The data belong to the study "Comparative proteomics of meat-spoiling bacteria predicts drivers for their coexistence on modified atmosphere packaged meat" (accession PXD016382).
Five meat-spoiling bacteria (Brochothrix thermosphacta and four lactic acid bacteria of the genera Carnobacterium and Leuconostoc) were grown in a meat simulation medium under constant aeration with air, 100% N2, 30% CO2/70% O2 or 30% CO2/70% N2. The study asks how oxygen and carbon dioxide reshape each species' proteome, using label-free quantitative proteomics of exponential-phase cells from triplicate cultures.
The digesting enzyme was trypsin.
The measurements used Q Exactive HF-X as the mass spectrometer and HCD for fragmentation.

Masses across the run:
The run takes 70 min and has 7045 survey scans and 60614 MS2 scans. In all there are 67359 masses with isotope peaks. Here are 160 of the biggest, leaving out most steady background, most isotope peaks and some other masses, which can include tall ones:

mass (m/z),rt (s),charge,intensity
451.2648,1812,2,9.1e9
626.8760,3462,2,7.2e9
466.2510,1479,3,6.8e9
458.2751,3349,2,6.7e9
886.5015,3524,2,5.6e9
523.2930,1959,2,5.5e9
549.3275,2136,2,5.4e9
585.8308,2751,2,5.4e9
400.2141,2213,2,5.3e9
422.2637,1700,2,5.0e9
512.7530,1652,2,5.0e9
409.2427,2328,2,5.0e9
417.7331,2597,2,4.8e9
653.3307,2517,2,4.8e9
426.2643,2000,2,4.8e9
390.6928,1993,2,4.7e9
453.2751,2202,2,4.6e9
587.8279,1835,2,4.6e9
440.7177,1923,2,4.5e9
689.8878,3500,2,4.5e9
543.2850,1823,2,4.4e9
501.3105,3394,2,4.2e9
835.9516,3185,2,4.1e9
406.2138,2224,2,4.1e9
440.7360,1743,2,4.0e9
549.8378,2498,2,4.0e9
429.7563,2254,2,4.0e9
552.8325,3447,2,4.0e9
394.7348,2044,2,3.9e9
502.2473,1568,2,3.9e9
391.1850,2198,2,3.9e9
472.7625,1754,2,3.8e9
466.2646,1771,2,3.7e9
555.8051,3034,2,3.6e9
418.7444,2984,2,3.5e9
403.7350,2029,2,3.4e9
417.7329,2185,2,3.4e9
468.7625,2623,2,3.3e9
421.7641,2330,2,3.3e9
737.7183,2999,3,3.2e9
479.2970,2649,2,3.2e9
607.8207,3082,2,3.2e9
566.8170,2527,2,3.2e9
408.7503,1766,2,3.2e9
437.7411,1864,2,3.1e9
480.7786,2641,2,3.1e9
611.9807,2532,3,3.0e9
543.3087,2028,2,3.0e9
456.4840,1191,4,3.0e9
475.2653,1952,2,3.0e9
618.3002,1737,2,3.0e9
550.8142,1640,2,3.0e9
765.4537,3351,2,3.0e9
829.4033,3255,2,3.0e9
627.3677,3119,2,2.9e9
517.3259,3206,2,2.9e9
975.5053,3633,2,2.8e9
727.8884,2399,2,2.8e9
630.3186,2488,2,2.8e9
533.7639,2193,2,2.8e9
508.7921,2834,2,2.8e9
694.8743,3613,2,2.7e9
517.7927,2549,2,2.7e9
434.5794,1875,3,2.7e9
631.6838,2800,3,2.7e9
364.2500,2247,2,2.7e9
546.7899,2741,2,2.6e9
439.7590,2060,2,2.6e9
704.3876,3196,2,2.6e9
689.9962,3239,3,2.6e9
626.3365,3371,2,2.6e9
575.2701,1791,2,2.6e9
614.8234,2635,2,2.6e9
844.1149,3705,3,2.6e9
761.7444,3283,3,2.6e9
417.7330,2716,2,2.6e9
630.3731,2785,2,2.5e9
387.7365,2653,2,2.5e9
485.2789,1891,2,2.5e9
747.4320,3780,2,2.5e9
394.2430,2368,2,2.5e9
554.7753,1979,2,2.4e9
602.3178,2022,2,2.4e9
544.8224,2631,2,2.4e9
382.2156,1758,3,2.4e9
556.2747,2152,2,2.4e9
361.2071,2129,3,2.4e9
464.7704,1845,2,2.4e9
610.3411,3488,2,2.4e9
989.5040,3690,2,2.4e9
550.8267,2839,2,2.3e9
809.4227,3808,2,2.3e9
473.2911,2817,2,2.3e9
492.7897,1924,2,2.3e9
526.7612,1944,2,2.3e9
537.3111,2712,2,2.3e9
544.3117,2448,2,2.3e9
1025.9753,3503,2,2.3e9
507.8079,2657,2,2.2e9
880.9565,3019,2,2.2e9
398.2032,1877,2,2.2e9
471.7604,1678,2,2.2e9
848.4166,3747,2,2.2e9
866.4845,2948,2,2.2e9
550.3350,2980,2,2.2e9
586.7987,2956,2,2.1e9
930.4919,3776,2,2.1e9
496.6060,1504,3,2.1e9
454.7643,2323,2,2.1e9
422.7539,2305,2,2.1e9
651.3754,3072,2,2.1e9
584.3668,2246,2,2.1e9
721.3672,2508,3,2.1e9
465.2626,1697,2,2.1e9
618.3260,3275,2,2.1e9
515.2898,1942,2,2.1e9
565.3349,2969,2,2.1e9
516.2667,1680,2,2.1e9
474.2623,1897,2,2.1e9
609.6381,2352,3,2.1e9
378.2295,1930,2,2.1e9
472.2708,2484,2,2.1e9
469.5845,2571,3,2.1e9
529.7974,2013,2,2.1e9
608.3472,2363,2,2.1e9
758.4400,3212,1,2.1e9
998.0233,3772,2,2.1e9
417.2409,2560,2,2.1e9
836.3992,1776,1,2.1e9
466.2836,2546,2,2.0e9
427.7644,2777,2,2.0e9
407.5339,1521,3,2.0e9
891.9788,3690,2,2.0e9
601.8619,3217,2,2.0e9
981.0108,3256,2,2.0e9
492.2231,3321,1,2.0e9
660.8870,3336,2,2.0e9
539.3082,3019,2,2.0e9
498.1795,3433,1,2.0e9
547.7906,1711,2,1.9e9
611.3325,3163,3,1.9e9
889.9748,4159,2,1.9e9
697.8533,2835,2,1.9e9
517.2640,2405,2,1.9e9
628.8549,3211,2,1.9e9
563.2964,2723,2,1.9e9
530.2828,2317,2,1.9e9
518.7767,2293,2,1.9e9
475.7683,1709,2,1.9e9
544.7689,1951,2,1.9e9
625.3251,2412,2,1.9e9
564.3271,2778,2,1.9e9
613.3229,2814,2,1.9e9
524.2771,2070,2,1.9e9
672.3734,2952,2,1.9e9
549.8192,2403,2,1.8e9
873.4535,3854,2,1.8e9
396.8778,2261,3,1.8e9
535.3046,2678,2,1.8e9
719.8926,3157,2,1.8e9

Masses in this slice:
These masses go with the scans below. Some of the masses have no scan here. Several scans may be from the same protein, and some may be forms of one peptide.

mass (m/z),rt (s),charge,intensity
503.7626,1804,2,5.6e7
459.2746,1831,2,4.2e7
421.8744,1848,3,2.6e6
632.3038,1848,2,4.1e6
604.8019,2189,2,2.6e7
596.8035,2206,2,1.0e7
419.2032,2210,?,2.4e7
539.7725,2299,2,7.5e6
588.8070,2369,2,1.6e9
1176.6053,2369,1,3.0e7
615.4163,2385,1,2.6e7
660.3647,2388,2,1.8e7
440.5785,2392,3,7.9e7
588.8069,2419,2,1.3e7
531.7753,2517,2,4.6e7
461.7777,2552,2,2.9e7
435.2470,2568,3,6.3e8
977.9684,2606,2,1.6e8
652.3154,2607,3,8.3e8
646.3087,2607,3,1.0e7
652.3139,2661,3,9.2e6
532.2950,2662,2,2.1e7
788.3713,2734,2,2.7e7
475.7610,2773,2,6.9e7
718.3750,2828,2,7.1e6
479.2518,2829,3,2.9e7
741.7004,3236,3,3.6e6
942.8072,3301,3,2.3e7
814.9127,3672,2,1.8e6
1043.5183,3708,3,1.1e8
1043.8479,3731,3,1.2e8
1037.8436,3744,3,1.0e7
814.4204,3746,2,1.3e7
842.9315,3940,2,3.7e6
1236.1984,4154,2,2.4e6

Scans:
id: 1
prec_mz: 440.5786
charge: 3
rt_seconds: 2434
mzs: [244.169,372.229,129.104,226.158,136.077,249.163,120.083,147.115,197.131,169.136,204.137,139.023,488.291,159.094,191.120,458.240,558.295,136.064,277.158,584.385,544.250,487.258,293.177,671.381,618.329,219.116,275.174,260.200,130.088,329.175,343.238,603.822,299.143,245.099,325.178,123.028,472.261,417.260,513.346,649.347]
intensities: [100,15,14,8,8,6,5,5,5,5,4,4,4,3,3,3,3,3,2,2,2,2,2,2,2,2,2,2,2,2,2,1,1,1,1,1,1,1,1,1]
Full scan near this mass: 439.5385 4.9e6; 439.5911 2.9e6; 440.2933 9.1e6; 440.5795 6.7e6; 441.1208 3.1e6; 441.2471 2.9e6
Best match: IKYPM[Oxidation]LADPAGK, probability 0.99
Assigned peaks: 129.104 -> y1-18 | 130.088 -> y1-17 | 136.077 -> Imm-Y | 147.115 -> y1 | 204.137 -> y2 | 275.174 -> y3 | 325.178 -> b5^2 | 372.229 -> y4 | 458.240 -> y9^2 | 487.258 -> y5 | 544.250 -> int PM[Oxidation]LAD | 558.295 -> y6 | 603.822 -> y11^2 | 649.347 -> b5 | 671.381 -> y7

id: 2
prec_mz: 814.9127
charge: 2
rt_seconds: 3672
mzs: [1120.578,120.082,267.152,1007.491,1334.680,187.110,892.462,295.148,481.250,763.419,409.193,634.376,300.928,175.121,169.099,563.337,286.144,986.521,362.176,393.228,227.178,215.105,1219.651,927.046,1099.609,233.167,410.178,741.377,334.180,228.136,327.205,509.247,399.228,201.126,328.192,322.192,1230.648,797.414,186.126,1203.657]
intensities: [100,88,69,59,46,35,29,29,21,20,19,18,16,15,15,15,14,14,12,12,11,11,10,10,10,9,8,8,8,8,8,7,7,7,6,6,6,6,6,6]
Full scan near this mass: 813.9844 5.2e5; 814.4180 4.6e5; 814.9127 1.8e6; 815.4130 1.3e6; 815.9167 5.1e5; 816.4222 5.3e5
Best match: FFN[Deamidated]VLDEEAGLAFR, probability 0.99
Assigned peaks: 120.082 -> Imm-F | 175.121 -> y1 | 187.110 -> int N[Deamidated]V-28 | 215.105 -> int N[Deamidated]V | 267.152 -> a2 | 295.148 -> b2 | 322.192 -> y2 | 328.192 -> int N[Deamidated]VL | 362.176 -> int FN[Deamidated]V | 393.228 -> y3 | 410.178 -> b3 | 481.250 -> a4 | 509.247 -> b4 | 563.337 -> y5 | 634.376 -> y6 | 741.377 -> y13^2 | 763.419 -> y7 | 892.462 -> y8 | 1007.491 -> y9 | 1120.578 -> y10 | 1219.651 -> y11 | 1334.680 -> y12

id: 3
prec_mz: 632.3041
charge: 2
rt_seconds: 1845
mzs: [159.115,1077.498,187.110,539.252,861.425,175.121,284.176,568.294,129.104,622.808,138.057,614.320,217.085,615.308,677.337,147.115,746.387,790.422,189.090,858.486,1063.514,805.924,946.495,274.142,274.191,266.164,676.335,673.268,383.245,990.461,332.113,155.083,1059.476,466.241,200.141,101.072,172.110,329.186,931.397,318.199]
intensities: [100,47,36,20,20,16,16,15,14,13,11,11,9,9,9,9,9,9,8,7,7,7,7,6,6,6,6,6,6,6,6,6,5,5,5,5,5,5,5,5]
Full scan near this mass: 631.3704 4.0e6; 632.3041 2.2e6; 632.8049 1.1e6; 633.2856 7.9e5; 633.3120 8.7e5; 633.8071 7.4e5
Best match: SVSEDSEFVHK, probability 0.99
Assigned peaks: 129.104 -> y1-18 | 147.115 -> y1 | 159.115 -> a2 | 187.110 -> b2 | 189.090 -> int SE-28 | 217.085 -> int SE | 266.164 -> y2-18 | 274.142 -> b3 | 284.176 -> y2 | 332.113 -> int SED | 383.245 -> y3 | 539.252 -> y9^2 | 746.387 -> y6 | 861.425 -> y7 | 990.461 -> y8 | 1059.476 -> y9-18 | 1077.498 -> y9

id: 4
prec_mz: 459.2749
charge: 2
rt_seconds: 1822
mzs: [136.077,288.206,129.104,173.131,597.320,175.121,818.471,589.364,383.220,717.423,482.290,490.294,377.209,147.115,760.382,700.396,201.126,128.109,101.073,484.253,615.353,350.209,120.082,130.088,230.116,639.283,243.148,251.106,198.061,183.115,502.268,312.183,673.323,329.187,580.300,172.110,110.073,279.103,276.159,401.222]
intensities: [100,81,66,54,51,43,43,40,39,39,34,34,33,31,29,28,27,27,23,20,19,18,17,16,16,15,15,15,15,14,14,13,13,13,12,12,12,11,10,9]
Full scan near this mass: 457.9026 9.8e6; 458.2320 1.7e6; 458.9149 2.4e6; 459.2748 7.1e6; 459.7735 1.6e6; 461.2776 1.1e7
Best match: VTQVLTEK, probability 0.99
Assigned peaks: 101.073 -> Imm-Q | 129.104 -> y1-18 | 130.088 -> y1-17 | 147.115 -> y1 | 173.131 -> a2 | 183.115 -> b2-18 | 201.126 -> b2 | 276.159 -> y2 | 329.187 -> b3 | 350.209 -> y6-18^2 | 377.209 -> y3 | 401.222 -> y7-17^2 | 490.294 -> y4 | 589.364 -> y5 | 700.396 -> y6-17 | 717.423 -> y6 | 818.471 -> y7
Probably mixed in: KNSATIYDVAHR/3 at m/z 458.91, with 175.121 -> y1 | 243.148 -> b2 | 312.183 -> y2 | 383.220 -> y3 | 482.290 -> y4 | 502.268 -> b5 | 597.320 -> y5 | 615.353 -> b6 | 760.382 -> y6

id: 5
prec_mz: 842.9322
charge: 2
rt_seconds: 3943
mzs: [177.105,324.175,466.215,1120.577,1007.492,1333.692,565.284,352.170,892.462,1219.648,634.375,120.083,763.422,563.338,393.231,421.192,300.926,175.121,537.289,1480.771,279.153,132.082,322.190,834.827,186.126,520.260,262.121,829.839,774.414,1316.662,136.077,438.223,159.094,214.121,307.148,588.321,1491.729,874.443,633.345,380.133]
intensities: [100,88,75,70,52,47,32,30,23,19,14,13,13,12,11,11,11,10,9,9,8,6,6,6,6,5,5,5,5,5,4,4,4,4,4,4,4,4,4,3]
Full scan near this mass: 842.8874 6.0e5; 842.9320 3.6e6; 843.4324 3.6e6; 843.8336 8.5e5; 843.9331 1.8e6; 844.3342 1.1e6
Relative to scan 2, the neutral mass is about 56.04 Da heavier. Recurring here: scan 2's y3, y5, y6, y7, y8, y9, y10 and y11. Moved by the same mass: scan 2's b3 to 466.215, b4 to 565.284.
Best match: [Carbamidomethyl]-FFNVLDEEAGLAFR, probability 0.85; or another sequence or form, probability 0.15
Assigned peaks: 120.083 -> Imm-F | 175.121 -> y1 | 177.105 -> a1 | 186.126 -> int NV-28 | 214.121 -> int NV | 262.121 -> int FN | 322.190 -> y2 | 324.175 -> a2 | 352.170 -> b2 | 393.231 -> y3 | 438.223 -> y8-17^2 | 466.215 -> b3 | 537.289 -> a4 | 563.338 -> y5 | 565.284 -> b4 | 634.375 -> y6 | 763.422 -> y7 | 892.462 -> y8 | 1007.492 -> y9 | 1120.577 -> y10 | 1219.648 -> y11 | 1316.662 -> y12-17 | 1333.692 -> y12 | 1480.771 -> y13

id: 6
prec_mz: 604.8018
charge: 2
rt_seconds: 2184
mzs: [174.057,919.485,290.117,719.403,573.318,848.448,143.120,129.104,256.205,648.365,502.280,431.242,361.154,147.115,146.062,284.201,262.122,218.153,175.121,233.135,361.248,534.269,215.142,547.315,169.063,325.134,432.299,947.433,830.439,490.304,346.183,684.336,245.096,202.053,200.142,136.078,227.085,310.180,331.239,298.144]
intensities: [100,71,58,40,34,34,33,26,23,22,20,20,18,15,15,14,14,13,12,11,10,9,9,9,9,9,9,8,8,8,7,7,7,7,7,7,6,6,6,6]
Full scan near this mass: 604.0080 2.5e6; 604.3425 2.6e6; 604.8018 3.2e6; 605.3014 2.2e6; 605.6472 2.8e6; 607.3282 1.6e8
Best match: AW[Dioxidation]AEATDTIAK, probability 0.90
Assigned peaks: 129.104 -> y1-18 | 147.115 -> y1 | 200.142 -> y2-18 | 215.142 -> int TI | 218.153 -> y2 | 262.122 -> a2 | 290.117 -> b2 | 331.239 -> y3 | 361.154 -> b3 | 547.315 -> y5 | 648.365 -> y6 | 719.403 -> y7 | 830.439 -> y8-18 | 848.448 -> y8 | 919.485 -> y9

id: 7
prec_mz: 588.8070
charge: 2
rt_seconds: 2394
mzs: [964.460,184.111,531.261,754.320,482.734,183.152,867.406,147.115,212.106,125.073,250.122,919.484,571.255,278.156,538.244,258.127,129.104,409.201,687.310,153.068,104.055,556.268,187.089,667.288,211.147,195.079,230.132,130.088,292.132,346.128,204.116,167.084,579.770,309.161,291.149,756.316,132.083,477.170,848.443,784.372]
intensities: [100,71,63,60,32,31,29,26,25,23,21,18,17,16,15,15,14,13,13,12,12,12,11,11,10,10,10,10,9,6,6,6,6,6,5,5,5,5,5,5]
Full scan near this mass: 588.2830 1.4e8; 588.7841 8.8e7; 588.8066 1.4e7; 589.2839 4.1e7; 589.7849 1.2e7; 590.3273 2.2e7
Compared with scan 6, the neutral mass is about 31.99 Da lighter. Recurring here: scan 6's y1, y8 and y9. Moved by the same mass: scan 6's b2 to 258.127.
Best match: AWAEATDTIAK, probability 0.90
Assigned peaks: 130.088 -> y1-17 | 147.115 -> y1 | 230.132 -> a2 | 258.127 -> b2 | 848.443 -> y8 | 919.484 -> y9

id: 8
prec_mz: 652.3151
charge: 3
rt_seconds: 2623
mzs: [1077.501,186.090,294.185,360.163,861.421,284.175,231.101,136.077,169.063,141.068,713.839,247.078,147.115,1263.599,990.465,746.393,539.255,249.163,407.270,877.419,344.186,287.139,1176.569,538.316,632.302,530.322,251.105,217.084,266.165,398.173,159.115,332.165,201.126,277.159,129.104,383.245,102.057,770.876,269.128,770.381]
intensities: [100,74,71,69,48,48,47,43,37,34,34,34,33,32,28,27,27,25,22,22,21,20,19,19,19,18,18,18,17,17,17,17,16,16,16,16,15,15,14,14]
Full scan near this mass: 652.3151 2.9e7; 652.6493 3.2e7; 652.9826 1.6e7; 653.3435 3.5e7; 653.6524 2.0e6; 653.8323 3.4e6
Compared with scan 3, this peptide measures about 691.33 Da heavier. The peaks in common include scan 3's y1, y2, y3, y6, y7, y8, y9 and y9^2.
Best match: ANTEIYSVSEDSEFVHK, probability 0.99
Assigned peaks: 102.057 -> Imm-E | 129.104 -> y1-18 | 136.077 -> Imm-Y | 147.115 -> y1 | 169.063 -> b2-17 | 186.090 -> b2 | 217.084 -> int SE | 231.101 -> int TE | 249.163 -> int IY-28 | 251.105 -> int YS | 266.165 -> y2-18 | 269.128 -> b3-18 | 277.159 -> int IY | 284.175 -> y2 | 287.139 -> b3 | 344.186 -> int TEI | 383.245 -> y3 | 398.173 -> b4-18 | 539.255 -> y9^2 | 632.302 -> y11^2 | 713.839 -> y12^2 | 746.393 -> y6 | 770.381 -> y13^2 | 861.421 -> y7 | 990.465 -> y8 | 1077.501 -> y9 | 1176.569 -> y10 | 1263.599 -> y11

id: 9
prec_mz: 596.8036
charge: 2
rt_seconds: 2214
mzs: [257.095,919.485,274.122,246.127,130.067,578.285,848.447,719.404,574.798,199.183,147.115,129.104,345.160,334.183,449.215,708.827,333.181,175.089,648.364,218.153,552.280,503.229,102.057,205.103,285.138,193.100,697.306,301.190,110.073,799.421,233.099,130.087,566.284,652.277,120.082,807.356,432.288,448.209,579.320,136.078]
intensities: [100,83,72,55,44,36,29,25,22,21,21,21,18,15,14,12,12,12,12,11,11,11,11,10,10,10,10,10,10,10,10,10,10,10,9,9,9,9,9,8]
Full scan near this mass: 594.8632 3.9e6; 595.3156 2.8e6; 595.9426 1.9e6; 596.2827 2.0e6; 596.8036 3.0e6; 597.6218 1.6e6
Compared with scan 7, the neutral mass is about 15.99 Da heavier. Shared peaks include scan 7's y1, y8 and y9. Shifted by that mass: that scan's b2 to 274.122.
Best match: AW[Oxidation]AEATDTIAK, probability 0.75; or another sequence or form, probability 0.25
Assigned peaks: 102.057 -> Imm-E | 129.104 -> y1-18 | 130.087 -> y1-17 | 147.115 -> y1 | 218.153 -> y2 | 246.127 -> a2 | 274.122 -> b2 | 345.160 -> b3 | 432.288 -> y4 | 552.280 -> y10-18^2 | 648.364 -> y6 | 719.404 -> y7 | 848.447 -> y8 | 919.485 -> y9

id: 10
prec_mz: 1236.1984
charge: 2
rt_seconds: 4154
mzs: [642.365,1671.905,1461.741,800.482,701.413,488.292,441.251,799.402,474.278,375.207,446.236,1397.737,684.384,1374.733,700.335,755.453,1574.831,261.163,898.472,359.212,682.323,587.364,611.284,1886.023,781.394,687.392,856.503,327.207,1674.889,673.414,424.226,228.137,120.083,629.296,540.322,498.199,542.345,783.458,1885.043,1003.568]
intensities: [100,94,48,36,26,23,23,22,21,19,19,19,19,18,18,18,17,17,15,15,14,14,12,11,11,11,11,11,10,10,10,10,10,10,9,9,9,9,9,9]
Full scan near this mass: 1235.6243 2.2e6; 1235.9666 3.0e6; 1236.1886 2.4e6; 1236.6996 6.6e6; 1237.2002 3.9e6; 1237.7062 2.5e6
Best match: IFVGAVNVPSLGQWFTLPVSPSR, probability 0.99
Assigned peaks: 120.083 -> Imm-F | 228.137 -> int VGA | 261.163 -> b2 | 327.207 -> int VGAV | 359.212 -> y3 | 375.207 -> int FVGA | 446.236 -> y4 | 488.292 -> b5 | 587.364 -> b6 | 642.365 -> y6 | 673.414 -> a7 | 684.384 -> b7-17 | 701.413 -> b7 | 755.453 -> y7 | 783.458 -> b8-17 | 800.482 -> b8 | 856.503 -> y8 | 1003.568 -> y9 | 1374.733 -> y12 | 1671.905 -> y15

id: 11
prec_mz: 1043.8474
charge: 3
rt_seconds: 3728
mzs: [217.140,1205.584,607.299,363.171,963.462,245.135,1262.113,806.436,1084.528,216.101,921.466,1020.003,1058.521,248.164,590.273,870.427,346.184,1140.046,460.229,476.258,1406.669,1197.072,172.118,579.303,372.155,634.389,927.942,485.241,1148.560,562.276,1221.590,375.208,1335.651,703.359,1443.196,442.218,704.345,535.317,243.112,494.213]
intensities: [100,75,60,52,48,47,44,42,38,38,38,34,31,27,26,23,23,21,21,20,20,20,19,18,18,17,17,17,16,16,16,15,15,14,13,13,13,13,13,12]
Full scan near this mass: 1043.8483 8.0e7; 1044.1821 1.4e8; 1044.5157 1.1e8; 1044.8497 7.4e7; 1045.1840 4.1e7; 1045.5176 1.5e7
Best match: MITNFINQEIADFSVNAYHN[Deamidated]GDVTSVTK, probability 0.99
Assigned peaks: 216.101 -> int TN | 217.140 -> a2 | 243.112 -> int NQ | 245.135 -> b2 | 248.164 -> y2 | 346.184 -> b3 | 363.171 -> int TNF | 372.155 -> int NQE | 375.208 -> y7^2 | 442.218 -> b4-18 | 460.229 -> b4 | 476.258 -> int ITNF | 485.241 -> int INQE | 535.317 -> y5 | 579.303 -> a5 | 590.273 -> b5-17 | 607.299 -> b5 | 634.389 -> y6 | 703.359 -> b6-17 | 806.436 -> y8 | 870.427 -> y16^2 | 921.466 -> y9 | 927.942 -> y17^2 | 963.462 -> y18^2 | 1020.003 -> y19^2 | 1058.521 -> y10 | 1084.528 -> y20^2 | 1140.046 -> y21-17^2 | 1148.560 -> y21^2 | 1197.072 -> y22-17^2 | 1205.584 -> y22^2 | 1221.590 -> y11 | 1262.113 -> y23^2 | 1335.651 -> y24^2 | 1406.669 -> y13 | 1443.196 -> y26^2

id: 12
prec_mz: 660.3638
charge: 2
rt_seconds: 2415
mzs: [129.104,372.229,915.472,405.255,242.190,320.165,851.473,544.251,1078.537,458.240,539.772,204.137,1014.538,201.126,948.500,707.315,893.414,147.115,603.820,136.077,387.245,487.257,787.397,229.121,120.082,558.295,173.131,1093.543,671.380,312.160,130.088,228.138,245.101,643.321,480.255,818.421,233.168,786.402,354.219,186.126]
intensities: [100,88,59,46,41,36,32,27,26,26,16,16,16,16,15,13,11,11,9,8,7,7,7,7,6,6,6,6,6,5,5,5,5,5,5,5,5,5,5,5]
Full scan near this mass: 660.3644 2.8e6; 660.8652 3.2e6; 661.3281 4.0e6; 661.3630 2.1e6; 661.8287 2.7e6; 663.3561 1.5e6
Same neutral mass as scan 1, at another charge and at about the same time. The peaks in common include scan 1's y1, y2, y4, y5, y6, y7, y9^2 and y11^2.
Best match: IKYPM[Oxidation]LADPAGK, probability 0.99
Assigned peaks: 129.104 -> y1-18 | 130.088 -> y1-17 | 136.077 -> Imm-Y | 147.115 -> y1 | 186.126 -> y2-18 | 204.137 -> y2 | 242.190 -> b2 | 354.219 -> y4-18 | 372.229 -> y4 | 387.245 -> b3-18 | 405.255 -> b3 | 458.240 -> y9^2 | 487.257 -> y5 | 539.772 -> y10^2 | 544.251 -> int PM[Oxidation]LAD | 558.295 -> y6 | 603.820 -> y11^2 | 671.380 -> y7 | 818.421 -> y8 | 851.473 -> y9-64 | 915.472 -> y9 | 948.500 -> b8 | 1014.538 -> y10-64 | 1078.537 -> y10

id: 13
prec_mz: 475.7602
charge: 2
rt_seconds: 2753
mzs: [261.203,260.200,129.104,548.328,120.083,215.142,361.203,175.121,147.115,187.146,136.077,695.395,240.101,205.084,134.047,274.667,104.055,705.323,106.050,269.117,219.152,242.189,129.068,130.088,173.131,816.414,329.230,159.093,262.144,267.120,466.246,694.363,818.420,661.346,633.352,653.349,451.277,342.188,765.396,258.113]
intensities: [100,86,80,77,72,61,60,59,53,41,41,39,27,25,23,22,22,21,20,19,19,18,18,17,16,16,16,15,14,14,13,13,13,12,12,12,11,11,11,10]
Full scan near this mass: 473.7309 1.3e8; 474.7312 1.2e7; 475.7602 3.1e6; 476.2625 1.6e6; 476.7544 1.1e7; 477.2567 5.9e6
Best match: IKYPMLAD, probability 0.60; or KGMSDTALK, probability 0.05; or another sequence or form, probability 0.35
Assigned peaks for the leading candidate: 104.055 -> Imm-M | 134.047 -> y1 | 136.077 -> Imm-Y | 205.084 -> y2 | 242.189 -> b2 | 633.352 -> b5

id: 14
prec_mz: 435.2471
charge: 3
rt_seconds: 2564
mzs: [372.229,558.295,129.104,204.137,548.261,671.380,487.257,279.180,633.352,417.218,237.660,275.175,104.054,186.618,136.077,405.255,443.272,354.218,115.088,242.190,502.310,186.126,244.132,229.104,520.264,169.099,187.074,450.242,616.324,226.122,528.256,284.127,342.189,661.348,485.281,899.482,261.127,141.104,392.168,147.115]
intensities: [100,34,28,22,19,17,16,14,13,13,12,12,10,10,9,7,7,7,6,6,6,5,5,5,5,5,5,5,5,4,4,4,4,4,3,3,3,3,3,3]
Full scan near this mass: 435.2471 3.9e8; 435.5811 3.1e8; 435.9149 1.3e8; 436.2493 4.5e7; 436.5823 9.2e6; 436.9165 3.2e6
Against scan 12, the neutral mass is about 15.99 Da lighter. The peaks in common include scan 12's b2, b3, y1, y2, y4, y5, y6 and y7. Moved by the same mass, divided by the ion's charge: scan 12's y9 to 899.482, y9^2 to 450.242.
Best match: IKYPMLADPAGK, probability 0.99
Assigned peaks: 104.054 -> Imm-M | 129.104 -> y1-18 | 136.077 -> Imm-Y | 141.104 -> int PA-28 | 147.115 -> y1 | 169.099 -> int PA | 186.126 -> y2-18 | 186.618 -> y4^2 | 187.074 -> int AD | 204.137 -> y2 | 226.122 -> int PAG | 229.104 -> int PM | 242.190 -> b2 | 244.132 -> y5^2 | 261.127 -> int YP | 275.175 -> y3 | 284.127 -> int ADP | 342.189 -> int PML | 354.218 -> y4-18 | 372.229 -> y4 | 392.168 -> int YPM | 405.255 -> b3 | 450.242 -> y9^2 | 485.281 -> b4-17 | 487.257 -> y5 | 502.310 -> b4 | 520.264 -> int KYPM | 528.256 -> int PMLAD | 558.295 -> y6 | 616.324 -> b5-17 | 633.352 -> b5 | 671.380 -> y7 | 899.482 -> y9

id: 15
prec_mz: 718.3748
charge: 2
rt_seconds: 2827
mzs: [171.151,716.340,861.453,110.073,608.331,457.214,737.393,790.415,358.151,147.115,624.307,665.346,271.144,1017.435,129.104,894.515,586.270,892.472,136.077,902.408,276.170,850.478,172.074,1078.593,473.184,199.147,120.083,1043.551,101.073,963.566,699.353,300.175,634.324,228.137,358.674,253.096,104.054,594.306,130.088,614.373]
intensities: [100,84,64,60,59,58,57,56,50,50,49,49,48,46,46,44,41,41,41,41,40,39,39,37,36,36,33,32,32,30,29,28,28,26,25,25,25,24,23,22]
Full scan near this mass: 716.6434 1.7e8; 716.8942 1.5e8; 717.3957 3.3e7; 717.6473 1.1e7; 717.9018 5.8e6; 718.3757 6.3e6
Best match: YGHDLILGGDFTK, probability 0.99
Assigned peaks: 110.073 -> Imm-H | 120.083 -> Imm-F | 129.104 -> y1-18 | 130.088 -> y1-17 | 136.077 -> Imm-Y | 147.115 -> y1 | 228.137 -> int LGG | 358.151 -> b3 | 473.184 -> b4 | 586.270 -> b5 | 608.331 -> y11^2 | 624.307 -> y6 | 699.353 -> b6 | 737.393 -> y7 | 850.478 -> y8 | 963.566 -> y9 | 1078.593 -> y10
Probably mixed in: HISAGQALNMLDGEPNNDTR/3 at m/z 718.35, with 276.170 -> y2 | 594.306 -> b6 | 665.346 -> b7 | 716.340 -> y6 | 892.472 -> b9 | 902.408 -> y8 | 1017.435 -> y9

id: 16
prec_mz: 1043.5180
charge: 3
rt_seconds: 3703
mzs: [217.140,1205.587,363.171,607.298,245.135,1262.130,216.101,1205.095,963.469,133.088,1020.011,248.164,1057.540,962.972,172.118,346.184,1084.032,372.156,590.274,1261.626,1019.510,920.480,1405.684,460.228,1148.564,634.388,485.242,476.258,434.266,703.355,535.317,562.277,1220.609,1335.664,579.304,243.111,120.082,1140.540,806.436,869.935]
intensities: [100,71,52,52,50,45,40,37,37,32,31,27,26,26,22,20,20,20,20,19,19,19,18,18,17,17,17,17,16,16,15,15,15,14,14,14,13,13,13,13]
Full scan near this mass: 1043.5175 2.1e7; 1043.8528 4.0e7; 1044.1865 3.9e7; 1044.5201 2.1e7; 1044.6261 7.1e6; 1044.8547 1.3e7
Relative to scan 11, the neutral mass is about 0.99 Da lighter. Recurring here: scan 11's b2, b3, b4, b5, y2, y5, y6 and y8. Shifted by that mass, divided by the ion's charge: scan 11's y9 to 920.480, y10 to 1057.540, y11 to 1220.609, y13 to 1405.684, y16^2 to 869.935.
Best match: MITNFINQEIADFSVNAYHNGDVTSVTK, probability 0.99
Assigned peaks: 120.082 -> Imm-F | 216.101 -> int TN | 217.140 -> a2 | 243.111 -> int NQ | 245.135 -> b2 | 248.164 -> y2 | 346.184 -> b3 | 363.171 -> int TNF | 372.156 -> int NQE | 434.266 -> y4 | 460.228 -> b4 | 476.258 -> int ITNF | 485.242 -> int INQE | 535.317 -> y5 | 579.304 -> a5 | 590.274 -> b5-17 | 607.298 -> b5 | 634.388 -> y6 | 703.355 -> b6-17 | 806.436 -> y8 | 869.935 -> y16^2 | 920.480 -> y9 | 962.972 -> y18^2 | 963.469 -> y18^2 M+1 | 1019.510 -> y19^2 | 1020.011 -> y19^2 M+1 | 1057.540 -> y10 | 1084.032 -> y20^2 | 1205.095 -> y22^2 | 1205.587 -> y22^2 M+1 | 1220.609 -> y11 | 1261.626 -> y23^2 | 1262.130 -> y23^2 M+1 | 1405.684 -> y13

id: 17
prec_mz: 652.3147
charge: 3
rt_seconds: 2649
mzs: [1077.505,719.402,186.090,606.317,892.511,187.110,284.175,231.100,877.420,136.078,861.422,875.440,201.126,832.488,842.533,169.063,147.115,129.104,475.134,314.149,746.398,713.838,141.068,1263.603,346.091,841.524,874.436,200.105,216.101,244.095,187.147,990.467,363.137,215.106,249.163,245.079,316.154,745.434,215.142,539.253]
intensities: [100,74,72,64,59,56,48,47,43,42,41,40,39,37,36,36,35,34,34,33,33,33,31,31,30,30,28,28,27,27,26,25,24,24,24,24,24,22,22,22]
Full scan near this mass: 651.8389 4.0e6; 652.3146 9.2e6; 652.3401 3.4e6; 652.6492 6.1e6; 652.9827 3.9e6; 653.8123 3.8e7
The same precursor as scan 8 and at about the same time. The peaks in common include that scan's y2, y6, y7, y8, y9, y9^2, y11 and y12^2.
Best match: ANTEIYSVSEDSEFVHK, probability 0.99
Assigned peaks: 129.104 -> y1-18 | 136.078 -> Imm-Y | 147.115 -> y1 | 169.063 -> b2-17 | 186.090 -> b2 | 284.175 -> y2 | 316.154 -> int VSE | 539.253 -> y9^2 | 713.838 -> y12^2 | 746.398 -> y6 | 861.422 -> y7 | 990.467 -> y8 | 1077.505 -> y9 | 1263.603 -> y11

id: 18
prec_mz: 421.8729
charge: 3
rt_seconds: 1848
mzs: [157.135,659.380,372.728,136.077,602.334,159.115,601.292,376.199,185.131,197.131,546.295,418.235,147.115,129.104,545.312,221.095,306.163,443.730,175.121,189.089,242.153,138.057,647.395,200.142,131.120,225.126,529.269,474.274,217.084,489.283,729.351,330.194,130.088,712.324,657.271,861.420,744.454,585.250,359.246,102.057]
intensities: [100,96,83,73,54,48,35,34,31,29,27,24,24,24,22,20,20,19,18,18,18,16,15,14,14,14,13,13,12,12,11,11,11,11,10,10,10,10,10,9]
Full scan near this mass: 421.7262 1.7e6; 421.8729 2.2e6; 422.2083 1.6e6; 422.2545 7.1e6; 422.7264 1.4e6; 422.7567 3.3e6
Best match: SVSEDSEFVHK, probability 0.40; or another sequence or form, probability 0.60
Assigned peaks: 102.057 -> Imm-E | 129.104 -> y1-18 | 130.088 -> y1-17 | 147.115 -> y1 | 159.115 -> a2 | 729.351 -> y6-17 | 861.420 -> y7

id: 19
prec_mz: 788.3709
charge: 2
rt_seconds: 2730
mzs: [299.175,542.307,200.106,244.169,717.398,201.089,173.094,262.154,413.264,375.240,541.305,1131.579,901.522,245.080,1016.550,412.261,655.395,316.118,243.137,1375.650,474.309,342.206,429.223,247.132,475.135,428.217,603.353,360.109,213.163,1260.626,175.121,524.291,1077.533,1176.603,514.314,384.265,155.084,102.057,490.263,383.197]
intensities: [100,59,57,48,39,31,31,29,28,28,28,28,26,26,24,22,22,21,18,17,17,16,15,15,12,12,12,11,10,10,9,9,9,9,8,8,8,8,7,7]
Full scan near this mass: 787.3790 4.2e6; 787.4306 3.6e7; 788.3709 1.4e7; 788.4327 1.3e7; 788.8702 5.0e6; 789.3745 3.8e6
Best match: AEDEDDLANEVISR, probability 0.99
Assigned peaks: 102.057 -> Imm-E | 173.094 -> a2 | 175.121 -> y1 | 201.089 -> b2 | 262.154 -> y2 | 299.175 -> int LAN | 316.118 -> b3 | 342.206 -> int EVI | 360.109 -> int DED | 375.240 -> y3 | 428.217 -> int LANE | 474.309 -> y4 | 475.135 -> int DEDD | 603.353 -> y5 | 717.398 -> y6 | 901.522 -> y8 | 1016.550 -> y9 | 1131.579 -> y10 | 1260.626 -> y11 | 1375.650 -> y12

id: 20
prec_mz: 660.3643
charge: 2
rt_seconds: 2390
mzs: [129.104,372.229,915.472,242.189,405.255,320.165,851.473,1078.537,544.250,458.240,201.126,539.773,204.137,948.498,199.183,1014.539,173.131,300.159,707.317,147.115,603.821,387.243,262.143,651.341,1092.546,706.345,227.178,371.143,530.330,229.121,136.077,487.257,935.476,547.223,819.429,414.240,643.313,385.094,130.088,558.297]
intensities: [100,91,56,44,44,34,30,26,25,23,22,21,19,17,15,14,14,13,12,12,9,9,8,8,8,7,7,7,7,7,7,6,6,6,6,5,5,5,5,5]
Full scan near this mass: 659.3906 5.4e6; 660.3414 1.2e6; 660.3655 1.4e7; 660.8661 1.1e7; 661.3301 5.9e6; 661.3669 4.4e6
Same neutral mass as scan 1, at another charge. Recurring here: scan 1's y1, y2, y4, y5, y6, y9^2 and y11^2.
Best match: IKYPM[Oxidation]LADPAGK, probability 0.99
Assigned peaks: 129.104 -> y1-18 | 130.088 -> y1-17 | 136.077 -> Imm-Y | 147.115 -> y1 | 204.137 -> y2 | 242.189 -> b2 | 300.159 -> int LAD | 372.229 -> y4 | 387.243 -> b3-18 | 405.255 -> b3 | 458.240 -> y9^2 | 487.257 -> y5 | 539.773 -> y10^2 | 544.250 -> int PM[Oxidation]LAD | 558.297 -> y6 | 603.821 -> y11^2 | 851.473 -> y9-64 | 915.472 -> y9 | 948.498 -> b8 | 1014.539 -> y10-64 | 1078.537 -> y10

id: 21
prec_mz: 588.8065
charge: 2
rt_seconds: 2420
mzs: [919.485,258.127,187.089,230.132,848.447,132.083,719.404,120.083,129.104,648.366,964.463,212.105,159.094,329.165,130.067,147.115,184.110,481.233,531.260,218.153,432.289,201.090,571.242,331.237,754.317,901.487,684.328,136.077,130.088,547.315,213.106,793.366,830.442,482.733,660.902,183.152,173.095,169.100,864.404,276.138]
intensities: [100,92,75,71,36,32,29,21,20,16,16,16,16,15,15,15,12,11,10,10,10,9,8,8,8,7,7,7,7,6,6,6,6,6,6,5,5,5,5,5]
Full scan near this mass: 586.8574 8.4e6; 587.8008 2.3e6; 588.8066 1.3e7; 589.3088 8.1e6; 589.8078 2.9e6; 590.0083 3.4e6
The same precursor as scan 7 and at about the same time. The peaks in common include that scan's b2, y1, y8 and y9.
Best match: AWAEATDTIAK, probability 0.99
Assigned peaks: 129.104 -> y1-18 | 130.088 -> y1-17 | 147.115 -> y1 | 159.094 -> Imm-W | 173.095 -> int AT | 201.090 -> int AE | 218.153 -> y2 | 230.132 -> a2 | 258.127 -> b2 | 329.165 -> b3 | 331.237 -> y3 | 432.289 -> y4 | 547.315 -> y5 | 648.366 -> y6 | 719.404 -> y7 | 830.442 -> y8-18 | 848.447 -> y8 | 919.485 -> y9

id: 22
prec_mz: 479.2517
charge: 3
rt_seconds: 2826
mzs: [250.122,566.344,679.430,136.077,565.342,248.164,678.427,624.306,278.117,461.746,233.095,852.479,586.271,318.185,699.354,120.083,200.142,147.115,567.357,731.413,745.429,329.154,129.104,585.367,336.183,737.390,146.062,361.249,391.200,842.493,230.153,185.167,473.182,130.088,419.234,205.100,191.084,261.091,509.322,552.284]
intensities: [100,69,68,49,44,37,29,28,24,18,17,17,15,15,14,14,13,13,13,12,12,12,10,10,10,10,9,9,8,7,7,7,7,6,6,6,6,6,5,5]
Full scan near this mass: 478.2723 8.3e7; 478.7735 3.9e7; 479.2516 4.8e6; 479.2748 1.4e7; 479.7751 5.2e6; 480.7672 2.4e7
The same neutral mass as scan 15, at another charge and at about the same time. Recurring here: that scan's b4, b5, b6, y1, y6 and y7.
Best match: YGHDLILGGDFTK, probability 0.99
Assigned peaks: 120.083 -> Imm-F | 129.104 -> y1-18 | 130.088 -> y1-17 | 136.077 -> Imm-Y | 147.115 -> y1 | 230.153 -> y2-18 | 248.164 -> y2 | 473.182 -> b4 | 586.271 -> b5 | 624.306 -> y6 | 699.354 -> b6 | 737.390 -> y7
Probably mixed in: NYIGFITK/2 at m/z 478.27, with 278.117 -> b2 | 361.249 -> y3 | 391.200 -> b3 | 565.342 -> y5 | 678.427 -> y6

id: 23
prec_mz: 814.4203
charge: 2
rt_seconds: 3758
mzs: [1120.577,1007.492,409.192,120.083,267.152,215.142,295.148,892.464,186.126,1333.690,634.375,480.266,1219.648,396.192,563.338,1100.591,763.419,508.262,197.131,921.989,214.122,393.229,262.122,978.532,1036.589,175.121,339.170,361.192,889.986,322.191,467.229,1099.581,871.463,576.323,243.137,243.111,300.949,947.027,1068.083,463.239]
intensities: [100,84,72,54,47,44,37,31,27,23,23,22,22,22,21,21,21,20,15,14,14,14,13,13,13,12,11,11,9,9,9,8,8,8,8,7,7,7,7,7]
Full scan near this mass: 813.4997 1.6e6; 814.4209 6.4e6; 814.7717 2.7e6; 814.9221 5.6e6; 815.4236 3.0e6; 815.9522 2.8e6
Compared with scan 2, the neutral mass is about 0.98 Da lighter. The peaks in common include that scan's y3, y5, y6, y7, y8, y9, y10 and y11. Moved by the same mass: scan 2's b3 to 409.192, b4 to 508.262, y12 to 1333.690.
Best match: FFNVLDEEAGLAFR, probability 0.99
Assigned peaks: 120.083 -> Imm-F | 175.121 -> y1 | 186.126 -> int NV-28 | 214.122 -> int NV | 262.122 -> int FN | 267.152 -> a2 | 295.148 -> b2 | 322.191 -> y2 | 361.192 -> int FNV | 393.229 -> y3 | 409.192 -> b3 | 480.266 -> a4 | 508.262 -> b4 | 563.338 -> y5 | 634.375 -> y6 | 763.419 -> y7 | 892.464 -> y8 | 1007.492 -> y9 | 1120.577 -> y10 | 1219.648 -> y11 | 1333.690 -> y12

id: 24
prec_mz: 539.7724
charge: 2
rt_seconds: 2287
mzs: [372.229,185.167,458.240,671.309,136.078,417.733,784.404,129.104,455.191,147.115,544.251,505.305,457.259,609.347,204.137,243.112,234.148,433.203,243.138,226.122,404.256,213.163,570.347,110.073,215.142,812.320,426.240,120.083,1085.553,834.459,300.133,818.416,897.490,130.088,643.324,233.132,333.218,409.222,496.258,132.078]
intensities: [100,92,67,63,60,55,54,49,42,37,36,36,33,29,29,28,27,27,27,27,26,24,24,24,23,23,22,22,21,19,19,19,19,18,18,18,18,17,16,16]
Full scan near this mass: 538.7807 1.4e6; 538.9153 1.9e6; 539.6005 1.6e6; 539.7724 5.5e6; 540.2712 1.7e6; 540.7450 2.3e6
Against scan 12, the neutral mass is about 241.18 Da lighter. Recurring here: scan 12's y1, y2, y4, y8 and y9^2.
Best match: YPM[Oxidation]LADPAGK, probability 0.99
Assigned peaks: 129.104 -> y1-18 | 130.088 -> y1-17 | 136.078 -> Imm-Y | 147.115 -> y1 | 204.137 -> y2 | 226.122 -> int PAG | 233.132 -> a2 | 372.229 -> y4 | 426.240 -> y9-64^2 | 458.240 -> y9^2 | 544.251 -> int PM[Oxidation]LAD | 818.416 -> y8

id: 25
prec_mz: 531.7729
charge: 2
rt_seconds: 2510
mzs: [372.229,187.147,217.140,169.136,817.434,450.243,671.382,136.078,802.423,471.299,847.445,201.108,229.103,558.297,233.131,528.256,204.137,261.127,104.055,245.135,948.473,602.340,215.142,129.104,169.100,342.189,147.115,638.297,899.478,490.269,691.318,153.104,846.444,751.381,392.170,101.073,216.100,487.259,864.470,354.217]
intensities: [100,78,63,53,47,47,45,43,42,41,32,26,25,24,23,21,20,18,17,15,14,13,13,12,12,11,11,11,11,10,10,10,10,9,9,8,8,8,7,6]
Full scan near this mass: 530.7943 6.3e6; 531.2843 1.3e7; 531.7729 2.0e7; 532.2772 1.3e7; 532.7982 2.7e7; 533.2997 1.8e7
Compared with scan 24, this peptide measures about 16.00 Da lighter. The peaks in common include that scan's y1, y2 and y4. Moved by the same mass, divided by the ion's charge: that scan's y8 to 802.423, y9^2 to 450.243.
Best match: YPMLADPAGK, probability 0.99
Assigned peaks: 104.055 -> Imm-M | 129.104 -> y1-18 | 136.078 -> Imm-Y | 147.115 -> y1 | 169.100 -> int PA | 201.108 -> int PM-28 | 204.137 -> y2 | 217.140 -> int ML-28 | 229.103 -> int PM | 233.131 -> a2 | 245.135 -> int ML | 261.127 -> b2 | 342.189 -> int PML | 354.217 -> y4-18 | 372.229 -> y4 | 392.170 -> b3 | 450.243 -> y9^2 | 487.259 -> y5 | 528.256 -> int PMLAD | 558.297 -> y6 | 671.382 -> y7 | 691.318 -> b6 | 802.423 -> y8 | 899.478 -> y9

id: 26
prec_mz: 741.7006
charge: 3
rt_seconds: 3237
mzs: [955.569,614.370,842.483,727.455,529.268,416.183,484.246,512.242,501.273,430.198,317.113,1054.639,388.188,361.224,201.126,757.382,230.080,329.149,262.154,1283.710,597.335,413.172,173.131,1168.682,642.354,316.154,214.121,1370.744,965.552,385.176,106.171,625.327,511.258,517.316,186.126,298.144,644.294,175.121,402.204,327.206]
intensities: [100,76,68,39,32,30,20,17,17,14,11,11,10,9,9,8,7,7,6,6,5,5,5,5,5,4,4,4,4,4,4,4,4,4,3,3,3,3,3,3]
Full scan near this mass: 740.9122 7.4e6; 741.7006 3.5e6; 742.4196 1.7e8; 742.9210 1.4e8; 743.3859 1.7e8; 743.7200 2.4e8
Best match: no confident match

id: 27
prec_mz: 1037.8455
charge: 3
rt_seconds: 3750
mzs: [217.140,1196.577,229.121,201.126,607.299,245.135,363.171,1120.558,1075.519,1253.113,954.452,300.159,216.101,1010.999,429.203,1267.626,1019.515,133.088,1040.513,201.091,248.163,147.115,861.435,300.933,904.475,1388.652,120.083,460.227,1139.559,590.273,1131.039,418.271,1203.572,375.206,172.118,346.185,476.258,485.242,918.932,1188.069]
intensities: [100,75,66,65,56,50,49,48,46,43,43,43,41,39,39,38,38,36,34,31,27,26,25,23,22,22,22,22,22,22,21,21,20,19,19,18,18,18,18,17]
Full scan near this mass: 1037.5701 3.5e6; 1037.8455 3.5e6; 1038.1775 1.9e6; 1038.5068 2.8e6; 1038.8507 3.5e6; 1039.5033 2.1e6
Against scan 16, the neutral mass is about 17.02 Da lighter. Shared peaks include that scan's b2, b3, b4, b5 and y2. Moved by the same mass, divided by the ion's charge: scan 16's y10 to 1040.513, y11 to 1203.572, y13 to 1388.652, y18^2 to 954.452, y19^2 to 1010.999.
Best match: MITNFINQEIADFSVNAYHN[Ammonia-loss]GDVTSVTK, probability 0.65; or another sequence or form, probability 0.35
Assigned peaks: 120.083 -> Imm-F | 147.115 -> y1 | 201.126 -> int VT | 216.101 -> int TN | 217.140 -> a2 | 245.135 -> b2 | 248.163 -> y2 | 300.159 -> int IAD | 346.185 -> b3 | 363.171 -> int TNF | 375.206 -> y7^2 | 429.203 -> int EIAD | 460.227 -> b4 | 476.258 -> int ITNF | 485.242 -> int INQE | 590.273 -> b5-17 | 607.299 -> b5 | 918.932 -> y17^2 | 954.452 -> y18^2 | 1010.999 -> y19^2 | 1040.513 -> y10 | 1075.519 -> y20^2 | 1131.039 -> y21-17^2 | 1139.559 -> y21^2 | 1188.069 -> y22-17^2 | 1196.577 -> y22^2 | 1203.572 -> y11 | 1253.113 -> y23^2 | 1388.652 -> y13

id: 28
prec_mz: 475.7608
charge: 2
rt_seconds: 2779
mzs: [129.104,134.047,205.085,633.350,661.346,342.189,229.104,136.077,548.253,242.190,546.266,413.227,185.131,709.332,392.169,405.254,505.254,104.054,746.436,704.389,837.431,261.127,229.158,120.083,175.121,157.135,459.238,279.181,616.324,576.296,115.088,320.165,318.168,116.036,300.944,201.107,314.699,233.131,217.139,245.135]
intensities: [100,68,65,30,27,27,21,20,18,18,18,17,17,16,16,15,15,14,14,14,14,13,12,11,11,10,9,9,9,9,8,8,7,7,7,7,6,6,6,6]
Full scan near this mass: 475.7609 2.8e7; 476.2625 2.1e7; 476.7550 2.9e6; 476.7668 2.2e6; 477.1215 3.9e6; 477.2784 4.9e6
Compared with scan 14, the neutral mass is about 353.21 Da lighter. Recurring here: that scan's b2, b3 and b5. Moved by the same mass: that scan's y5 to 134.047 (y1 here), y6 to 205.085 (y2 here), y7 to 318.168 (y3 here), y9 to 546.266 (y5 here).
Best match: IKYPMLAD, probability 0.99
Assigned peaks: 104.054 -> Imm-M | 116.036 -> y1-18 | 134.047 -> y1 | 136.077 -> Imm-Y | 157.135 -> int LA-28 | 185.131 -> int LA | 201.107 -> int PM-28 | 205.085 -> y2 | 217.139 -> int ML-28 | 229.104 -> int PM | 233.131 -> int YP-28 | 242.190 -> b2 | 245.135 -> int ML | 261.127 -> int YP | 318.168 -> y3 | 342.189 -> int PML | 392.169 -> int YPM | 405.254 -> b3 | 413.227 -> int PMLA | 505.254 -> int YPML | 546.266 -> y5 | 616.324 -> b5-17 | 633.350 -> b5 | 709.332 -> y6 | 746.436 -> b6 | 837.431 -> y7

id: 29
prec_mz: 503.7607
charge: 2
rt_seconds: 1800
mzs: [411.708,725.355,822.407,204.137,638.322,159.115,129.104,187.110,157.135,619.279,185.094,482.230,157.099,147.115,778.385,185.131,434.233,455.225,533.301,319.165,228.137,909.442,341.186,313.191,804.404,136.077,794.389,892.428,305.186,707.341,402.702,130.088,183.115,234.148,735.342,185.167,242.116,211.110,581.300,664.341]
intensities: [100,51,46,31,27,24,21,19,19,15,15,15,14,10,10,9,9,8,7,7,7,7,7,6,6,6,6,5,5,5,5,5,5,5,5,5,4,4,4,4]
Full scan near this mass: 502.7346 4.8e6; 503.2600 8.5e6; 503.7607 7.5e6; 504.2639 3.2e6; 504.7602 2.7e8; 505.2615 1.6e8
Best match: LNNMVESAK selected as M+1, probability 0.90
Assigned peaks: 129.104 -> y1-18 | 130.088 -> y1-17 | 147.115 -> y1 | 211.110 -> b2-17 | 228.137 -> b2 | 305.186 -> y3 | 434.233 -> y4 | 533.301 -> y5 | 664.341 -> y6 | 778.385 -> y7 | 892.428 -> y8

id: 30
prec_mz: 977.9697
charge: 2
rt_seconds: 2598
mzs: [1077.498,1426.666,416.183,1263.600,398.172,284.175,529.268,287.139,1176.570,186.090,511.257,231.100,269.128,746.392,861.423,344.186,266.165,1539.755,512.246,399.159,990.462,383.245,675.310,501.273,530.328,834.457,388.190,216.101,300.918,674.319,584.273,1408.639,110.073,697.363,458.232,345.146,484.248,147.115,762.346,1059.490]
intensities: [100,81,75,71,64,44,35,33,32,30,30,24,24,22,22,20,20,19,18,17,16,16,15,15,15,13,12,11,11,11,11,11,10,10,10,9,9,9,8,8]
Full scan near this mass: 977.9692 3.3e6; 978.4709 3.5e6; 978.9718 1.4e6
The same neutral mass as scan 8, at another charge and at about the same time. The peaks in common include that scan's y2, y3, y6, y7, y8, y9, y10 and y11.
Best match: ANTEIYSVSEDSEFVHK, probability 0.99
Assigned peaks: 110.073 -> Imm-H | 147.115 -> y1 | 186.090 -> b2 | 216.101 -> int NT | 231.100 -> int TE | 266.165 -> y2-18 | 269.128 -> b3-18 | 284.175 -> y2 | 287.139 -> b3 | 344.186 -> int TEI | 345.146 -> int NTE | 383.245 -> y3 | 388.190 -> a4 | 398.172 -> b4-18 | 399.159 -> b4-17 | 416.183 -> b4 | 458.232 -> int NTEI | 501.273 -> a5 | 511.257 -> b5-18 | 512.246 -> b5-17 | 529.268 -> b5 | 674.319 -> b6-18 | 675.310 -> b6-17 | 746.392 -> y6 | 762.346 -> b7-17 | 861.423 -> y7 | 990.462 -> y8 | 1059.490 -> y9-18 | 1077.498 -> y9 | 1176.570 -> y10 | 1263.600 -> y11 | 1426.666 -> y12 | 1539.755 -> y13

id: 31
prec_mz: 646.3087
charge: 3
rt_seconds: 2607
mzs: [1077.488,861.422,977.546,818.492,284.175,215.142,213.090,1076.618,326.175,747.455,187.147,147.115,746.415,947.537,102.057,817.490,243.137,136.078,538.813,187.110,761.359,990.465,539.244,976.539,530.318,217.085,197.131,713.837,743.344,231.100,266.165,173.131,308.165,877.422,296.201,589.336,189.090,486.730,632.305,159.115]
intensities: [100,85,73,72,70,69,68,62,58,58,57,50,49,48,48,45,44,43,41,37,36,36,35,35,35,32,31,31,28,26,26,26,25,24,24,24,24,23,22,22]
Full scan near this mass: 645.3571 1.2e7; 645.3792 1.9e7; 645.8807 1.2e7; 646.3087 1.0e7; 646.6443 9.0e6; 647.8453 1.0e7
Against scan 17, this peptide measures about 18.02 Da lighter. The peaks in common include scan 17's y1, y2, y7, y8 and y12^2.
Best match: ANT[Dehydrated]EIYSVSEDSEFVHK, probability 0.55; or ANTE[Dehydrated]IYSVSEDSEFVHK, probability 0.30; or another sequence or form, probability 0.15
Assigned peaks for the leading candidate: 102.057 -> Imm-E | 136.078 -> Imm-Y | 147.115 -> y1 | 266.165 -> y2-18 | 284.175 -> y2 | 308.165 -> int T[Dehydrated]EI-18 | 326.175 -> int T[Dehydrated]EI | 486.730 -> y8-18^2 | 530.318 -> y4 | 632.305 -> y11^2 | 713.837 -> y12^2 | 743.344 -> b7-18 | 761.359 -> b7 | 861.422 -> y7 | 990.465 -> y8

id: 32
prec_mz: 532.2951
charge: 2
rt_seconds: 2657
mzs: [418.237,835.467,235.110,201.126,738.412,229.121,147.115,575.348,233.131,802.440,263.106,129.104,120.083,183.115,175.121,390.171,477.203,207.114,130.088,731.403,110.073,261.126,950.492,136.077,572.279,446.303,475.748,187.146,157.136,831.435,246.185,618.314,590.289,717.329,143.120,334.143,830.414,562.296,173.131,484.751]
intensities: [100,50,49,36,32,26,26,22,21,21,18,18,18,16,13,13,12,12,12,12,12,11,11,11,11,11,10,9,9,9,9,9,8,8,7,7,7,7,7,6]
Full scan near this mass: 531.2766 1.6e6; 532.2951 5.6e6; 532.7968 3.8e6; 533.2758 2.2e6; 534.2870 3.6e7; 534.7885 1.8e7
Best match: IDPYESIVK, probability 0.99
Assigned peaks: 129.104 -> y1-18 | 130.088 -> y1-17 | 136.077 -> Imm-Y | 147.115 -> y1 | 201.126 -> a2 | 229.121 -> b2 | 233.131 -> int PY-28 | 246.185 -> y2 | 261.126 -> int PY | 390.171 -> int PYE | 418.237 -> y7^2 | 446.303 -> y4 | 475.748 -> y8^2 | 477.203 -> int PYES | 575.348 -> y5 | 590.289 -> int PYESI | 738.412 -> y6 | 835.467 -> y7 | 950.492 -> y8
Probably mixed in: DFALEQVDK/2 at m/z 532.77, with 263.106 -> b2 | 334.143 -> b3 | 618.314 -> y5 | 731.403 -> y6 | 802.440 -> y7

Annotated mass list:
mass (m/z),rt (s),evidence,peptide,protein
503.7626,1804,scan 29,LNNMVESAK selected as M+1,Antirestriction protein ArdA (A0A9Q3XSD2)
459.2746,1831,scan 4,VTQVLTEK,Antirestriction protein ArdA (A0A9Q3XSD2)
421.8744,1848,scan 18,SVSEDSEFVHK (only a guess),"Alkyl hydroperoxide reductase C (A0A9Q3SWQ0), if the peptide is right"
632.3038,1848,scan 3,SVSEDSEFVHK,Alkyl hydroperoxide reductase C (A0A9Q3SWQ0)
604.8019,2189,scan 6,AW[Dioxidation]AEATDTIAK,Alkyl hydroperoxide reductase C (A0A9Q3SWQ0)
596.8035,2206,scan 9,AW[Oxidation]AEATDTIAK (uncertain),"Alkyl hydroperoxide reductase C (A0A9Q3SWQ0), if the peptide is right"
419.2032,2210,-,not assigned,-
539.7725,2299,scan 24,YPM[Oxidation]LADPAGK,Alkyl hydroperoxide reductase C (A0A9Q3SWQ0)
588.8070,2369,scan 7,AWAEATDTIAK,Alkyl hydroperoxide reductase C (A0A9Q3SWQ0)
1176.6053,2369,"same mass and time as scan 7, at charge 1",AWAEATDTIAK,Alkyl hydroperoxide reductase C (A0A9Q3SWQ0)
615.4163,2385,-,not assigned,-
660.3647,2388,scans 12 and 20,IKYPM[Oxidation]LADPAGK,Alkyl hydroperoxide reductase C (A0A9Q3SWQ0)
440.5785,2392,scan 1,IKYPM[Oxidation]LADPAGK,Alkyl hydroperoxide reductase C (A0A9Q3SWQ0)
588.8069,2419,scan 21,AWAEATDTIAK,Alkyl hydroperoxide reductase C (A0A9Q3SWQ0)
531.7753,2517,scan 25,YPMLADPAGK,Alkyl hydroperoxide reductase C (A0A9Q3SWQ0)
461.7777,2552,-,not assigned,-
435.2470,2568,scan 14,IKYPMLADPAGK,Alkyl hydroperoxide reductase C (A0A9Q3SWQ0)
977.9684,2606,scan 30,ANTEIYSVSEDSEFVHK,Alkyl hydroperoxide reductase C (A0A9Q3SWQ0)
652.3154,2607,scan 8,ANTEIYSVSEDSEFVHK,Alkyl hydroperoxide reductase C (A0A9Q3SWQ0)
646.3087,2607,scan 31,ANT[Dehydrated]EIYSVSEDSEFVHK (site uncertain),Alkyl hydroperoxide reductase C (A0A9Q3SWQ0)
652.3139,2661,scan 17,ANTEIYSVSEDSEFVHK,Alkyl hydroperoxide reductase C (A0A9Q3SWQ0)
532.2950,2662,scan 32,IDPYESIVK,Antirestriction protein ArdA (A0A9Q3XSD2)
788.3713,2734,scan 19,AEDEDDLANEVISR,Antirestriction protein ArdA (A0A9Q3XSD2)
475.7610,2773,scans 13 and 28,IKYPMLAD,Alkyl hydroperoxide reductase C (A0A9Q3SWQ0)
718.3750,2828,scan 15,YGHDLILGGDFTK,Antirestriction protein ArdA (A0A9Q3XSD2)
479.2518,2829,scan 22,YGHDLILGGDFTK,Antirestriction protein ArdA (A0A9Q3XSD2)
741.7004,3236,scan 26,not assigned,-
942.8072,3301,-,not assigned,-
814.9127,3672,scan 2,FFN[Deamidated]VLDEEAGLAFR,Alkyl hydroperoxide reductase C (A0A9Q3SWQ0)
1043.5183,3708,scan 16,MITNFINQEIADFSVNAYHNGDVTSVTK,Alkyl hydroperoxide reductase C (A0A9Q3SWQ0)
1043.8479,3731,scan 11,MITNFINQEIADFSVNAYHN[Deamidated]GDVTSVTK,Alkyl hydroperoxide reductase C (A0A9Q3SWQ0)
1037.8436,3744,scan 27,MITNFINQEIADFSVNAYHN[Ammonia-loss]GDVTSVTK (uncertain),"Alkyl hydroperoxide reductase C (A0A9Q3SWQ0), if the peptide is right"
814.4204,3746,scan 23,FFNVLDEEAGLAFR,Alkyl hydroperoxide reductase C (A0A9Q3SWQ0)
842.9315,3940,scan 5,[Carbamidomethyl]-FFNVLDEEAGLAFR,Alkyl hydroperoxide reductase C (A0A9Q3SWQ0)
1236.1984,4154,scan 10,IFVGAVNVPSLGQWFTLPVSPSR,Antirestriction protein ArdA (A0A9Q3XSD2)

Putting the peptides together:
- Scans 1, 2, 3, 5, 6, 7, 8, 11, 12, 14, 16, 17, 20, 21, 23, 24, 25, 28, 30 and 31: 8 peptides of Alkyl hydroperoxide reductase C (C122C_1995, A0A9Q3SWQ0). These scans cover residues 1-28, 66-105 and 109-122 of its 189 residues. Scans 9, 13, 18 and 27 may belong here too.
- Scans 4, 10, 15, 19, 22, 29 and 32: 6 peptides of Antirestriction protein ArdA (KIJ12_01815, A0A9Q3XSD2). These scans cover residues 9-39, 62-79, 118-131 and 152-164 of its 173 residues.